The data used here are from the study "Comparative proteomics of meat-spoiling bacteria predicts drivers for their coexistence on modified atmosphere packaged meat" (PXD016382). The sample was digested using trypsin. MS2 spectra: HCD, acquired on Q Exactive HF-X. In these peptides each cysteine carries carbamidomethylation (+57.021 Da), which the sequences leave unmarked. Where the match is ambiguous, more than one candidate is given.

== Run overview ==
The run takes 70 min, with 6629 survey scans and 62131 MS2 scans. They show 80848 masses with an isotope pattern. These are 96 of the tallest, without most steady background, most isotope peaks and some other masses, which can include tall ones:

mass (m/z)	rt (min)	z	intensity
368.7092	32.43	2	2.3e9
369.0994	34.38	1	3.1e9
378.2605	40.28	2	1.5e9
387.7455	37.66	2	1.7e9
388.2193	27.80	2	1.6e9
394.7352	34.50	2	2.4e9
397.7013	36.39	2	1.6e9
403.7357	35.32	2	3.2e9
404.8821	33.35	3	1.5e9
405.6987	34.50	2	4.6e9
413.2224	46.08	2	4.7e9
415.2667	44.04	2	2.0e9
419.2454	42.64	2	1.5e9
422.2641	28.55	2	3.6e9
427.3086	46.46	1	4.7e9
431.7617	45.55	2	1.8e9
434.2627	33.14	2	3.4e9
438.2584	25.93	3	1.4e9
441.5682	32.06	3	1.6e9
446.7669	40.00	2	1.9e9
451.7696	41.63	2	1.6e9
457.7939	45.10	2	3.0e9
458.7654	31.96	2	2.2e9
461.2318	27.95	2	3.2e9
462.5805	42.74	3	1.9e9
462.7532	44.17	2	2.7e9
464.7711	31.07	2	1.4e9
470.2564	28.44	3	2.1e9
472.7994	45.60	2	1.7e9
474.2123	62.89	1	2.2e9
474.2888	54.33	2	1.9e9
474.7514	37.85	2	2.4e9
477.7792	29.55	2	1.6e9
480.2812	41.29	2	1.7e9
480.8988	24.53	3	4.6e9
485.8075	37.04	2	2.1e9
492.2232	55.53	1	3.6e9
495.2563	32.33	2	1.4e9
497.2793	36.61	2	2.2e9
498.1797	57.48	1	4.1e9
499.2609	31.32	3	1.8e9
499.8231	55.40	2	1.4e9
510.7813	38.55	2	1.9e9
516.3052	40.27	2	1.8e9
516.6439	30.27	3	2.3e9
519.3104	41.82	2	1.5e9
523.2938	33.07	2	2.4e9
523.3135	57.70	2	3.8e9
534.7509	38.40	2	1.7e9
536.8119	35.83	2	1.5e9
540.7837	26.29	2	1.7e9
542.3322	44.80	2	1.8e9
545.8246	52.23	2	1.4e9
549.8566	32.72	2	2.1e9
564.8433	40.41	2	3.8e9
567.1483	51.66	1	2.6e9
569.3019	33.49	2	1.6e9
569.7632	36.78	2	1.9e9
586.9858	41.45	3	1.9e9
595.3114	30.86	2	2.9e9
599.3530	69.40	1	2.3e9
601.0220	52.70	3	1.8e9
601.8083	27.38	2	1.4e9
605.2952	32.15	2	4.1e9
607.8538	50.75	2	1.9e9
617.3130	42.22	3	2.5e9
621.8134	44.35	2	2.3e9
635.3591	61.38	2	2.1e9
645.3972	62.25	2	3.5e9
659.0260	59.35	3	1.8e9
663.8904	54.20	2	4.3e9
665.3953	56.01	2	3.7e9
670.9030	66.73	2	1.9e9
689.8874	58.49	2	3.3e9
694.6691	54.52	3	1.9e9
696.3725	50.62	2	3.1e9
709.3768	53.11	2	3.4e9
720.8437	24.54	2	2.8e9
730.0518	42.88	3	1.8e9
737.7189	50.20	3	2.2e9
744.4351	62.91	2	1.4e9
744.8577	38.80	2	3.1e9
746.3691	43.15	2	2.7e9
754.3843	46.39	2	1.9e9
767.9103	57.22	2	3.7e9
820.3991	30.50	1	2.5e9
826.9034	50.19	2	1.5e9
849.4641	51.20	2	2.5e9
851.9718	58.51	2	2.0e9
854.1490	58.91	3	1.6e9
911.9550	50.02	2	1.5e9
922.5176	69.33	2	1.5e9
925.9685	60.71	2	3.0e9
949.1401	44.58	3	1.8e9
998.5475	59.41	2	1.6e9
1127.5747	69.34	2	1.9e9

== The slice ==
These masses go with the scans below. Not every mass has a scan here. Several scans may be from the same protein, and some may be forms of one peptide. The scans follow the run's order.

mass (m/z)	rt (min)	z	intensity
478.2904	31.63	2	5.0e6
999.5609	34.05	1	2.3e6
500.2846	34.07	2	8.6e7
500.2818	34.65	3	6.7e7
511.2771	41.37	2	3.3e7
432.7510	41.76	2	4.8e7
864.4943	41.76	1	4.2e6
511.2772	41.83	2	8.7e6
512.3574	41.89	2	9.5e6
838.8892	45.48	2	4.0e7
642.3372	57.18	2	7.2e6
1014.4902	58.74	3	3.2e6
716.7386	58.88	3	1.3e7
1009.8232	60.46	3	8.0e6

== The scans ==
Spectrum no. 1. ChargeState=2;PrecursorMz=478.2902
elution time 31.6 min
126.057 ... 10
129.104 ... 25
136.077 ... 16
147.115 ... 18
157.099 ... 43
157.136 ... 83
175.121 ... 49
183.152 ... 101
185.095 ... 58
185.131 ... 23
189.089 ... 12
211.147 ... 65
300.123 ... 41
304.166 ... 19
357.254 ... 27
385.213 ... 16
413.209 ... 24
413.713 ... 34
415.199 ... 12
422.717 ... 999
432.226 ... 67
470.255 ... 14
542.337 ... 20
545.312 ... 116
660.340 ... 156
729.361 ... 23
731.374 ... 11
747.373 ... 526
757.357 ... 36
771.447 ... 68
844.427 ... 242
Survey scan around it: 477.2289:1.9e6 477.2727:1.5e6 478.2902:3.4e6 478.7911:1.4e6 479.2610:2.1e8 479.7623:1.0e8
Match: AITQNAPLK
Certainty: 70%
Alternatives: something else - 30%
Protein: Amino acid ABC transporter substrate-binding protein/permease (RAK27_02840, A0AAW9K1D5), if the peptide is right
Fragment annotation:
ion	m/z
y1	147.115
y3	357.254
y5	542.337
y7	771.447
b2	185.131
y1-H2O	129.104
a2	157.136

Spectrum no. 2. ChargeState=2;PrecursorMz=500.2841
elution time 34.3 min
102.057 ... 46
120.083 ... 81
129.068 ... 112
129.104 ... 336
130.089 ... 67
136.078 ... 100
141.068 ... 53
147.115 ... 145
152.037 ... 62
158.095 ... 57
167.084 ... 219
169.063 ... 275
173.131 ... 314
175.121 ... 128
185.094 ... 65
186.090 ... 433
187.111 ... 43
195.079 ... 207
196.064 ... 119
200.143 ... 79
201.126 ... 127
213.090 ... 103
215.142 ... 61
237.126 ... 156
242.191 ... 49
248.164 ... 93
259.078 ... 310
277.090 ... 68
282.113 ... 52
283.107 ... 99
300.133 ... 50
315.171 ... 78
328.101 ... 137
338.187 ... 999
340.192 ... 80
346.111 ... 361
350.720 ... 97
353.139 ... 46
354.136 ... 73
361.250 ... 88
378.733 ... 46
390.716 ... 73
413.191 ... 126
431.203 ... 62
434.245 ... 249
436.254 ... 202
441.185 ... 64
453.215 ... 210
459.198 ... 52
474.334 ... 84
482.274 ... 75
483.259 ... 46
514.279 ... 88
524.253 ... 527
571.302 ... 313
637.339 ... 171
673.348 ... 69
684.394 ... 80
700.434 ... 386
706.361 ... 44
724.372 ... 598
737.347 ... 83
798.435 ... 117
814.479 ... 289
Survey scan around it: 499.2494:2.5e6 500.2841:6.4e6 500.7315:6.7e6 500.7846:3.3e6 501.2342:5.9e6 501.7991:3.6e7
Match: GQNPELLTK
Certainty: 99%
Alternatives: none
Protein: Amino acid ABC transporter substrate-binding protein/permease (RAK27_02840, A0AAW9K1D5)
Fragment annotation:
ion	m/z
y1	147.115
y2	248.164
y3	361.250
y4	474.334
y6	700.434
y6++	350.720
y7	814.479
b2	186.090
b3	300.133
y1-H2O	129.104
y1-NH3	130.089
b2-NH3	169.063
b3-NH3	283.107
a2	158.095
internal PEL	340.192
imm(E)	102.057

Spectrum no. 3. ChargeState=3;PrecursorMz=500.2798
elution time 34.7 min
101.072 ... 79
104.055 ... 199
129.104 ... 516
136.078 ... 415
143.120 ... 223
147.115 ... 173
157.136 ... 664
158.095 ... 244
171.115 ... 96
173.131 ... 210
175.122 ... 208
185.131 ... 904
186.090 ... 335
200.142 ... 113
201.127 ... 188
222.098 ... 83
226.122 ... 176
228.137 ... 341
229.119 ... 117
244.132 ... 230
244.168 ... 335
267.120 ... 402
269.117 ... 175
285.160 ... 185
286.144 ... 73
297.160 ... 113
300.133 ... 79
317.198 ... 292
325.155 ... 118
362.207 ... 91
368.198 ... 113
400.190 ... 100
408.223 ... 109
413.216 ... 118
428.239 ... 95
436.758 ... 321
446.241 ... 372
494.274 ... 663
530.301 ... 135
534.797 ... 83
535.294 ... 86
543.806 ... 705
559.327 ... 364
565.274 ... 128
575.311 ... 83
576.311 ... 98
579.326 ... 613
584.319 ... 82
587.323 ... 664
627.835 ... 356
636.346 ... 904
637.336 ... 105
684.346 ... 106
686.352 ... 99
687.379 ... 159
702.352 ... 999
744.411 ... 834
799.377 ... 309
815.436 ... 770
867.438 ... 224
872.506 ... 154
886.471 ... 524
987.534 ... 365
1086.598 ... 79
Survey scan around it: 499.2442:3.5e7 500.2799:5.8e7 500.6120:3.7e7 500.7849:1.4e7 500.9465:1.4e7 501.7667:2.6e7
Match: GGINAVDKGQLEAAR
Certainty: 99%
Alternatives: none
Protein: Amino acid ABC transporter substrate-binding protein/permease (RAK27_02840, A0AAW9K1D5)
Fragment annotation:
ion	m/z
y1	175.122
y3	317.198
y4	446.241
y5	559.327
y7	744.411
y8	872.506
y8++	436.758
y9	987.534
y9++	494.274
y10	1086.598
y10++	543.806
y11++	579.326
y12++	636.346
b3	228.137
b5	413.216
y1-NH3	158.095
y8-NH3++	428.239
y10-H2O++	534.797
y10-NH3++	535.294
y12-NH3++	627.835
b4-NH3	325.155
a3	200.142
internal GI-CO	143.120
internal GI	171.115
internal NA	186.090
internal DK	244.132
internal GIN	285.160
internal AVD	286.144
internal NAVD	400.190
imm(Q)	101.072

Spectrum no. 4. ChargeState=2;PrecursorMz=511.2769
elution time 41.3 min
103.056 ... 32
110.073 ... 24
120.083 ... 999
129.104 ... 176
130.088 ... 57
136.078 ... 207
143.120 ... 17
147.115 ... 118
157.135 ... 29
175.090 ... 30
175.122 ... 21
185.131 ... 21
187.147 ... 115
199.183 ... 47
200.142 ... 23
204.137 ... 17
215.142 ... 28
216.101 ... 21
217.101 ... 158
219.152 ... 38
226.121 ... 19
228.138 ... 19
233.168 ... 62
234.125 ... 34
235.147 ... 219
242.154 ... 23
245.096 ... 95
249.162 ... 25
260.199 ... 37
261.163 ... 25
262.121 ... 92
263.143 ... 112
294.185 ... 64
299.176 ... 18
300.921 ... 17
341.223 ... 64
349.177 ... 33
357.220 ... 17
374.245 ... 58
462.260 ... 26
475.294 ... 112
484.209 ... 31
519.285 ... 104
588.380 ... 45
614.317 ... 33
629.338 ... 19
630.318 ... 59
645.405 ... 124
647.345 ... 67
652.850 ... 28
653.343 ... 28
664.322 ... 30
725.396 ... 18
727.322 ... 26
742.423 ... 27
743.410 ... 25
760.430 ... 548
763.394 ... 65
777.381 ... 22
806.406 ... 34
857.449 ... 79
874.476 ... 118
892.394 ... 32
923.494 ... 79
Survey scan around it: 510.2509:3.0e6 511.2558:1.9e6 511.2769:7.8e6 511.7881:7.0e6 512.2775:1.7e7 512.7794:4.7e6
Match: FNDGLTNLK
Certainty: 99%
Alternatives: none
Protein: Amino acid ABC transporter substrate-binding protein/permease (RAK27_02840, A0AAW9K1D5) (or a close relative)
Fragment annotation:
ion	m/z
y1	147.115
y2	260.199
y3	374.245
y4	475.294
y5	588.380
y6	645.405
y7	760.430
y8	874.476
b2	262.121
y1-H2O	129.104
y1-NH3	130.088
y3-NH3	357.220
y7-H2O	742.423
y7-NH3	743.410
y8-NH3	857.449
b2-NH3	245.096
a2	234.125
internal LT-CO	187.147
internal NL-CO	200.142
internal LT	215.142
internal TN	216.101
internal NL	228.138
imm(F)	120.083

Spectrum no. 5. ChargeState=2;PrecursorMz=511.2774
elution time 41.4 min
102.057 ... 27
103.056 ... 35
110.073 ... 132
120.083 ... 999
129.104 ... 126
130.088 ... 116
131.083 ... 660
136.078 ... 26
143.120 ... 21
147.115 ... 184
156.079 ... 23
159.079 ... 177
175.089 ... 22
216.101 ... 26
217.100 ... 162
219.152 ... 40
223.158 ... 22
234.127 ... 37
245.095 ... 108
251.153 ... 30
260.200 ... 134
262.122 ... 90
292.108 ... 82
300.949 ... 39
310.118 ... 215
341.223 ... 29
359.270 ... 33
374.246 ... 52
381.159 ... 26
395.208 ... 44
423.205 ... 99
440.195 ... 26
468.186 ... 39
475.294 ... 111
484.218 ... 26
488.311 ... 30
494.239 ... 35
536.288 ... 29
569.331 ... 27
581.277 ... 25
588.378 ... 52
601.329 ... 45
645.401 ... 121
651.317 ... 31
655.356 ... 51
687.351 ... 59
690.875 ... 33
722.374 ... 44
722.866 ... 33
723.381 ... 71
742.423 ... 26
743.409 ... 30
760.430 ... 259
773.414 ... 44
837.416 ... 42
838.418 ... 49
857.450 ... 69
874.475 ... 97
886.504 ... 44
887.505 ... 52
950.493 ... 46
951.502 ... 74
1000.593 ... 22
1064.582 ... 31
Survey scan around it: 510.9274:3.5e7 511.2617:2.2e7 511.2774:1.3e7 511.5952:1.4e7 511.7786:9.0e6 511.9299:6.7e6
Match: FNN(deam)GLTNLK
Certainty: 99%
Alternatives: none
Protein: Amino acid ABC transporter substrate-binding protein/permease (RAK27_02840, A0AAW9K1D5)
Fragment annotation:
ion	m/z
y1	147.115
y2	260.200
y3	374.246
y4	475.294
y5	588.378
y6	645.401
y7	760.430
y8	874.475
b2	262.122
y1-H2O	129.104
y1-NH3	130.088
y7-H2O	742.423
y7-NH3	743.409
y8-NH3	857.450
b2-NH3	245.095
a2	234.127
internal TN	216.101
imm(F)	120.083

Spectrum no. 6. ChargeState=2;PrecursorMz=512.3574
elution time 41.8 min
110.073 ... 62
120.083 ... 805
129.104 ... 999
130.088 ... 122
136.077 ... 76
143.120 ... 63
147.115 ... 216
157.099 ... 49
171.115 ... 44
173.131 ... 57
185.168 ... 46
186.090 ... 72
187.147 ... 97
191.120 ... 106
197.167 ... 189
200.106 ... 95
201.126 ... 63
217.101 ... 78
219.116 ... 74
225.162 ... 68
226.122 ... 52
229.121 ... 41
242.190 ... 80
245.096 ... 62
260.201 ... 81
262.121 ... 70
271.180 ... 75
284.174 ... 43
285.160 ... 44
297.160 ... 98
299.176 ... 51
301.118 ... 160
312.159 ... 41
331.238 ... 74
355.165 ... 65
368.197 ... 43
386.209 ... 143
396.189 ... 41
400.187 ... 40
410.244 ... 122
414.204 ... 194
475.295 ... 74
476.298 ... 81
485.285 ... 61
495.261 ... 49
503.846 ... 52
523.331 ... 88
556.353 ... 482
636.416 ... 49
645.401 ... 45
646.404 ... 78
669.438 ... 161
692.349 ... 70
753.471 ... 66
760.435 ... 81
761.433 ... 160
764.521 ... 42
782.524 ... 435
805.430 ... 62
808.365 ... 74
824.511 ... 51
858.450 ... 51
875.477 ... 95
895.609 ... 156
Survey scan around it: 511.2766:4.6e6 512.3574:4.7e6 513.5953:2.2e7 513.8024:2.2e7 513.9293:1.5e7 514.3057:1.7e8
Match: KIILPQAIK
Certainty: 99%
Alternatives: none
Protein: Amino acid ABC transporter substrate-binding protein/permease (RAK27_02840, A0AAW9K1D5)
Fragment annotation:
ion	m/z
y1	147.115
y2	260.201
y3	331.238
y5	556.353
y6	669.438
y7	782.524
y8	895.609
b2	242.190
y1-H2O	129.104
y1-NH3	130.088
b2-NH3	225.162
prec-NH3++	503.846
internal PQA	297.160
internal LPQA	410.244

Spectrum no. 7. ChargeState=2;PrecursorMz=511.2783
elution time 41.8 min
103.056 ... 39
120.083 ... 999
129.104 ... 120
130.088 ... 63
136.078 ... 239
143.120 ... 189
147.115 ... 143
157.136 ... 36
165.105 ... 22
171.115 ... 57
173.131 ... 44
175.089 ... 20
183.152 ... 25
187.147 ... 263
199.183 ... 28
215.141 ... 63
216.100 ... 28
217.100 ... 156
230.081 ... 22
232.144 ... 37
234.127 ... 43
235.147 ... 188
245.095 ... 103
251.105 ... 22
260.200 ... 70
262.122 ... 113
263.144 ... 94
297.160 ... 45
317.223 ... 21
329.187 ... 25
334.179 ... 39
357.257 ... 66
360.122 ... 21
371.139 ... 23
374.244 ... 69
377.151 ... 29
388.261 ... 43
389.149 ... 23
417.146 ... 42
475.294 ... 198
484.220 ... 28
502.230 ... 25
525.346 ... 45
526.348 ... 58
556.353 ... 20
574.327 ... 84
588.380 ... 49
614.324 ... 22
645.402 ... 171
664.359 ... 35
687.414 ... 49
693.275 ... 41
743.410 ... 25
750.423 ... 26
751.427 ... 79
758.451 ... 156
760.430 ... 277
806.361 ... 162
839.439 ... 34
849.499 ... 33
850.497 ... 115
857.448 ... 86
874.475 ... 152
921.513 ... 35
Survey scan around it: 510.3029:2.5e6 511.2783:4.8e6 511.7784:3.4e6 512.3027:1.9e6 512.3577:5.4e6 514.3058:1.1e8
Same precursor as scan 5 and at about the same time. Recurring here: that scan's y1, y2, y3, y4, y5, y6, y7 and y8.
Match: FNN(deam)GLTNLK
Certainty: 99%
Alternatives: none
Protein: Amino acid ABC transporter substrate-binding protein/permease (RAK27_02840, A0AAW9K1D5)
Fragment annotation:
ion	m/z
y1	147.115
y2	260.200
y3	374.244
y4	475.294
y5	588.380
y6	645.402
y7	760.430
y8	874.475
b2	262.122
b3	377.151
y1-H2O	129.104
y1-NH3	130.088
y7-NH3	743.410
y8-NH3	857.448
b2-NH3	245.095
b3-NH3	360.122
b4-NH3	417.146
a2	234.127
internal GL-CO	143.120
internal GL	171.115
internal LT-CO	187.147
internal LT	215.141
internal TN	216.100
internal NN(deam)	230.081
internal LTN	329.187
imm(F)	120.083

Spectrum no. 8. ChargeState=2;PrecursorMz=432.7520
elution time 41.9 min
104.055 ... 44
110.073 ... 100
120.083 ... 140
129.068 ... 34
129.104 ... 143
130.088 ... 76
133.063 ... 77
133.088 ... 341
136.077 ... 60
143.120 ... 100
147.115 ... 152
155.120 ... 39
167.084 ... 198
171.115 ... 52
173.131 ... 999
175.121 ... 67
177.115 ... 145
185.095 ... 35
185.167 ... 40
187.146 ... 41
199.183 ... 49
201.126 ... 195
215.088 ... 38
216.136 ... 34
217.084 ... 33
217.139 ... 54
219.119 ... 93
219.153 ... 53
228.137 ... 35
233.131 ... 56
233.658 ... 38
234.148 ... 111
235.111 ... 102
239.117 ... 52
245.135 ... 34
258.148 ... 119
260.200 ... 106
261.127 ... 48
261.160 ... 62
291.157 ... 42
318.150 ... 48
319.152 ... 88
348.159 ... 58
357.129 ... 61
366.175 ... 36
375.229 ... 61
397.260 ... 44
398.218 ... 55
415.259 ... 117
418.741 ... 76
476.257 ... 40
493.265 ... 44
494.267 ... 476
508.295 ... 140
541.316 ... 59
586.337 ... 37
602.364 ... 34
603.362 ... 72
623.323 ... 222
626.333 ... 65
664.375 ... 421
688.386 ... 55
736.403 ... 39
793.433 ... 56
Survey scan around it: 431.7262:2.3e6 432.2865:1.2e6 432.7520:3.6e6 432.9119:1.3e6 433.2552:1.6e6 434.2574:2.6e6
Match: SLGLPYSK
Certainty: 98%
Alternatives: none
Protein: Amino acid ABC transporter substrate-binding protein/permease (RAK27_02840, A0AAW9K1D5)
Fragment annotation:
ion	m/z
y1	147.115
y2	234.148
y4	494.267
y6	664.375
b2	201.126
b3	258.148
y1-H2O	129.104
y1-NH3	130.088
y2-H2O	216.136
y4-H2O	476.257
a2	173.131
internal LG-CO	143.120
internal LG	171.115
internal PY-CO	233.131
internal PY	261.127
internal PYS	348.159
imm(Y)	136.077

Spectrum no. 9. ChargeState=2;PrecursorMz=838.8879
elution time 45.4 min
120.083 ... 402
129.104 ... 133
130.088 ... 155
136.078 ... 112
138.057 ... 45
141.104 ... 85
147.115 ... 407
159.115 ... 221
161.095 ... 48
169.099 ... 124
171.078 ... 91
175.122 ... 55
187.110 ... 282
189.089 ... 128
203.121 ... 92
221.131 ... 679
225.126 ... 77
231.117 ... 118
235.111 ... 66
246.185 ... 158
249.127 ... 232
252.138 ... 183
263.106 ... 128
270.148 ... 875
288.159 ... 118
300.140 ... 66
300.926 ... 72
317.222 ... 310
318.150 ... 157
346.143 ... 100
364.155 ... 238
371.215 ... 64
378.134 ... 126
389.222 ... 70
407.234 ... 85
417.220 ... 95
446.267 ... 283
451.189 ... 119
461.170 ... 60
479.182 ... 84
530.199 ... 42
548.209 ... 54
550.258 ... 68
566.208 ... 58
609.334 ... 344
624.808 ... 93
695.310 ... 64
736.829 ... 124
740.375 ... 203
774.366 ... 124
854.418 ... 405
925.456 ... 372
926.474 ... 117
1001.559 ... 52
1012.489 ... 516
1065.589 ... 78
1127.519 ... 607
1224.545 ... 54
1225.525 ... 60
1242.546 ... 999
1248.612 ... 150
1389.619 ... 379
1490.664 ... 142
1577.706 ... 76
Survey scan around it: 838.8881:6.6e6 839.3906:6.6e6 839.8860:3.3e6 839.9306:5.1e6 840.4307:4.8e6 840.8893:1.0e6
Match: VSTFDDSANMYEAVK
Certainty: 99%
Alternatives: none
Protein: Amino acid ABC transporter substrate-binding protein/permease (RAK27_02840, A0AAW9K1D5)
Fragment annotation:
ion	m/z
y1	147.115
y2	246.185
y3	317.222
y4	446.267
y5	609.334
y6	740.375
y7	854.418
y8	925.456
y9	1012.489
y10	1127.519
y11	1242.546
y12	1389.619
y12++	695.310
y13	1490.664
y14	1577.706
b2	187.110
b3	288.159
b5	550.258
y1-H2O	129.104
y1-NH3	130.088
y11-H2O	1224.545
y11-NH3	1225.525
y13-H2O++	736.829
b2-H2O	169.099
b3-H2O	270.148
b4-H2O	417.220
a2	159.115
internal ST-CO	161.095
internal ST-H2O	171.078
internal ST	189.089
internal TF-CO	221.131
internal TF-H2O	231.117
internal FD-CO	235.111
internal TF	249.127
internal FD	263.106
internal TFD-H2O	346.143
internal TFD	364.155
internal FDD	378.134
internal STFD	451.189
internal TFDD	479.182
imm(F)	120.083
imm(Y)	136.078

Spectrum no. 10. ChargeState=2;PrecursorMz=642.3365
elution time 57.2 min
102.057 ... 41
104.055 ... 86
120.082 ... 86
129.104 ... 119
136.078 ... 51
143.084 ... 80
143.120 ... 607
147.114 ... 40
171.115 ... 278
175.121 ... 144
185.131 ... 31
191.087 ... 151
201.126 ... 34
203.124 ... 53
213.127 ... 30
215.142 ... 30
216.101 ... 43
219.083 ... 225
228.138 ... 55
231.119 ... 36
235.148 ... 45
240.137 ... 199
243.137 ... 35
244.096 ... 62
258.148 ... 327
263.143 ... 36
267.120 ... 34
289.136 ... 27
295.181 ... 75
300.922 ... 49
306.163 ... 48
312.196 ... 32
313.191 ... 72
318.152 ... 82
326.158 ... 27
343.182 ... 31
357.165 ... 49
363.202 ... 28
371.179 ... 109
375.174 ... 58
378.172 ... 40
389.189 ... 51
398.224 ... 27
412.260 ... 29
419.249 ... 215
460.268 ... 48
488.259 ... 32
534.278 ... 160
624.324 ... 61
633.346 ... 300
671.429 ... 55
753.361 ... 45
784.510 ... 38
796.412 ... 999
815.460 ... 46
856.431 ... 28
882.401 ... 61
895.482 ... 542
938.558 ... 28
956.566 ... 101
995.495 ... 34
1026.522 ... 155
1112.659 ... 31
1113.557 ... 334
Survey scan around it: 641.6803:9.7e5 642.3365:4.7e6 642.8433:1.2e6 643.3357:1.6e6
Match: GISMVYVDIMR
Certainty: 99%
Alternatives: none
Protein: Amino acid ABC transporter substrate-binding protein/permease (RAK27_02840, A0AAW9K1D5)
Fragment annotation:
ion	m/z
y1	175.121
y2	306.163
y3	419.249
y4	534.278
y5	633.346
y6	796.412
y7	895.482
y8	1026.522
y9	1113.557
b2	171.115
b3	258.148
b4	389.189
b5	488.259
y2-NH3	289.136
b3-H2O	240.137
b4-H2O	371.179
a2	143.120
a5	460.268
internal SM-CO	191.087
internal IS	201.126
internal MV-CO	203.124
internal SM	219.083
internal MV	231.119
internal VY-CO	235.148
internal VY	263.143
internal SMV	318.152
internal YVD	378.172
imm(M)	104.055
imm(Y)	136.078

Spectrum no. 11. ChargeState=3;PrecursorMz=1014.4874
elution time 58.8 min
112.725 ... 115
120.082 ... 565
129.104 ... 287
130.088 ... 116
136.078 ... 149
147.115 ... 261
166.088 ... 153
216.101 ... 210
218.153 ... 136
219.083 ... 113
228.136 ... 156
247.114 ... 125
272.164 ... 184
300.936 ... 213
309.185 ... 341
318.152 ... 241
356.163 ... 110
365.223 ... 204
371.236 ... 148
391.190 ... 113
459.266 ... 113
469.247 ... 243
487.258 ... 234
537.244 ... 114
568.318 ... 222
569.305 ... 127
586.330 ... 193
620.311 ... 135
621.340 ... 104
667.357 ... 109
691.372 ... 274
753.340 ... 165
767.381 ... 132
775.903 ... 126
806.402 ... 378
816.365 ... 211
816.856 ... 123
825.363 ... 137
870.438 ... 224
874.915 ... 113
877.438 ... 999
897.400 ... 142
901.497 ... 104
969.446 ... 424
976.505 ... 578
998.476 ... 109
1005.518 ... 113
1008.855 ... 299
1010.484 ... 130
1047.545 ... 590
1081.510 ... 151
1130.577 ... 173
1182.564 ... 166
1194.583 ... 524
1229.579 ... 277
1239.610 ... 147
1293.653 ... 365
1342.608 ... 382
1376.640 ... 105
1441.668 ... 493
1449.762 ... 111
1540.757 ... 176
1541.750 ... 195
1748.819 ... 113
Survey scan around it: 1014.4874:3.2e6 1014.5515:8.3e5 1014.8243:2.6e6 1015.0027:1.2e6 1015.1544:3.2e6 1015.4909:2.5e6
Match: KQTFDFSDPYFESGVVM(ox)AVADTNDTIK
Certainty: 99%
Alternatives: none
Protein: Amino acid ABC transporter substrate-binding protein/permease (RAK27_02840, A0AAW9K1D5)
Fragment annotation:
ion	m/z
y1	147.115
y6	691.372
y7	806.402
y8	877.438
y9	976.505
y10	1047.545
y11	1194.583
y12	1293.653
y14	1449.762
y24++	1342.608
b5	620.311
b6	767.381
b8	969.446
b10	1229.579
b11	1376.640
b12++	753.340
b14++	825.363
b15	1748.819
b15++	874.915
y1-H2O	129.104
y1-NH3	130.088
y11-CH4SO	1130.577
b14-H2O++	816.365
b14-NH3++	816.856
internal TN	216.101
internal M(ox)A	219.083
internal VM(ox)	247.114
internal VM(ox)A	318.152
internal PYFE	537.244
imm(F)	120.082
imm(Y)	136.078

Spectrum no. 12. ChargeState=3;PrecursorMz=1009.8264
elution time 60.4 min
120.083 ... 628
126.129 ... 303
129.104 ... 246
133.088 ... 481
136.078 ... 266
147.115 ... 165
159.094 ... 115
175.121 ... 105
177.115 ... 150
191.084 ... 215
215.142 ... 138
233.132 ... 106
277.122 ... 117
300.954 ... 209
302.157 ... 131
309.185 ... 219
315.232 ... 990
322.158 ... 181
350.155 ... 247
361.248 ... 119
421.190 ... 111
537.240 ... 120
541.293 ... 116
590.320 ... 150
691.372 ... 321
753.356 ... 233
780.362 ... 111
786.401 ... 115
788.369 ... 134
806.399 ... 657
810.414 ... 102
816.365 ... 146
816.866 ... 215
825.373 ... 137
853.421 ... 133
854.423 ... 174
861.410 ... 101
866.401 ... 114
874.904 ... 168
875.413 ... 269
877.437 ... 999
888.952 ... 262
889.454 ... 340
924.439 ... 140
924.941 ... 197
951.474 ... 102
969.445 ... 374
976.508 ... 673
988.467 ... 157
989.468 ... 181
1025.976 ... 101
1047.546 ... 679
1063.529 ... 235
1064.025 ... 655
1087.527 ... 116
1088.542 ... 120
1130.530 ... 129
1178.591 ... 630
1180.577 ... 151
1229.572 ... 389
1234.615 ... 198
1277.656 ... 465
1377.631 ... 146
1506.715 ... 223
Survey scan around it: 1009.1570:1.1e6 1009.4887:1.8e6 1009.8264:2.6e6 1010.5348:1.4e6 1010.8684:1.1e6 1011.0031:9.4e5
Match: KQTFDFSDPYFESGVVMAVADTNDTIK selected as M+2
Certainty: 90%
Alternatives: none
Protein: Amino acid ABC transporter substrate-binding protein/permease (RAK27_02840, A0AAW9K1D5)
Fragment annotation:
ion	m/z
y1	147.115
y3	361.248
y5	590.320
y6	691.372
y7	806.399
y8	877.437
y9	976.508
y10	1047.546
y11	1178.591
y12	1277.656
b7	854.423
b8	969.445
b10	1229.572
b14++	825.373
b15++	874.904
b16++	924.439
y1-H2O	129.104
b14-H2O++	816.365
internal TI	215.142
internal FE	277.122
internal VMA	302.157
internal PYFE	537.240
imm(F)	120.083
imm(Y)	136.078
b14-H2O++ iso1	816.866
b16++ iso1	924.941

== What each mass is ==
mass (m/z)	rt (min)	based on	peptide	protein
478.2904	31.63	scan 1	AITQNAPLK (uncertain)	Amino acid ABC transporter substrate-binding protein/permease (A0AAW9K1D5), if the peptide is right
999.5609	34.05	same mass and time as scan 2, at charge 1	GQNPELLTK	Amino acid ABC transporter substrate-binding protein/permease (A0AAW9K1D5)
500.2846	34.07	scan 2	GQNPELLTK	Amino acid ABC transporter substrate-binding protein/permease (A0AAW9K1D5)
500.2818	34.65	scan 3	GGINAVDKGQLEAAR	Amino acid ABC transporter substrate-binding protein/permease (A0AAW9K1D5)
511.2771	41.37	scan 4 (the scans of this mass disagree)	FNDGLTNLK	Amino acid ABC transporter substrate-binding protein/permease (A0AAW9K1D5) (or a close relative)
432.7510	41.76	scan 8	SLGLPYSK	Amino acid ABC transporter substrate-binding protein/permease (A0AAW9K1D5)
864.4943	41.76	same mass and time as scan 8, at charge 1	SLGLPYSK	Amino acid ABC transporter substrate-binding protein/permease (A0AAW9K1D5)
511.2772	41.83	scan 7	FNN(deam)GLTNLK	Amino acid ABC transporter substrate-binding protein/permease (A0AAW9K1D5)
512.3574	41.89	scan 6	KIILPQAIK	Amino acid ABC transporter substrate-binding protein/permease (A0AAW9K1D5)
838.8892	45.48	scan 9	VSTFDDSANMYEAVK	Amino acid ABC transporter substrate-binding protein/permease (A0AAW9K1D5)
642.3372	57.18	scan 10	GISMVYVDIMR	Amino acid ABC transporter substrate-binding protein/permease (A0AAW9K1D5)
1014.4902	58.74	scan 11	KQTFDFSDPYFESGVVM(ox)AVADTNDTIK	Amino acid ABC transporter substrate-binding protein/permease (A0AAW9K1D5)
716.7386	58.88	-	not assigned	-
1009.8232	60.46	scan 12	KQTFDFSDPYFESGVVMAVADTNDTIK selected as M+2	Amino acid ABC transporter substrate-binding protein/permease (A0AAW9K1D5)

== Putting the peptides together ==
- Scans 2, 3, 4, 5, 6, 7, 8, 9, 10, 11 and 12: 9 peptides of Amino acid ABC transporter substrate-binding protein/permease (RAK27_02840, A0AAW9K1D5). These scans cover residues 109-135, 168-182, 225-242, 314-324, 371-393 and 397-405 of its 478 residues. 1 of the peptides could also come from a close relative. Scan 1 may belong here too.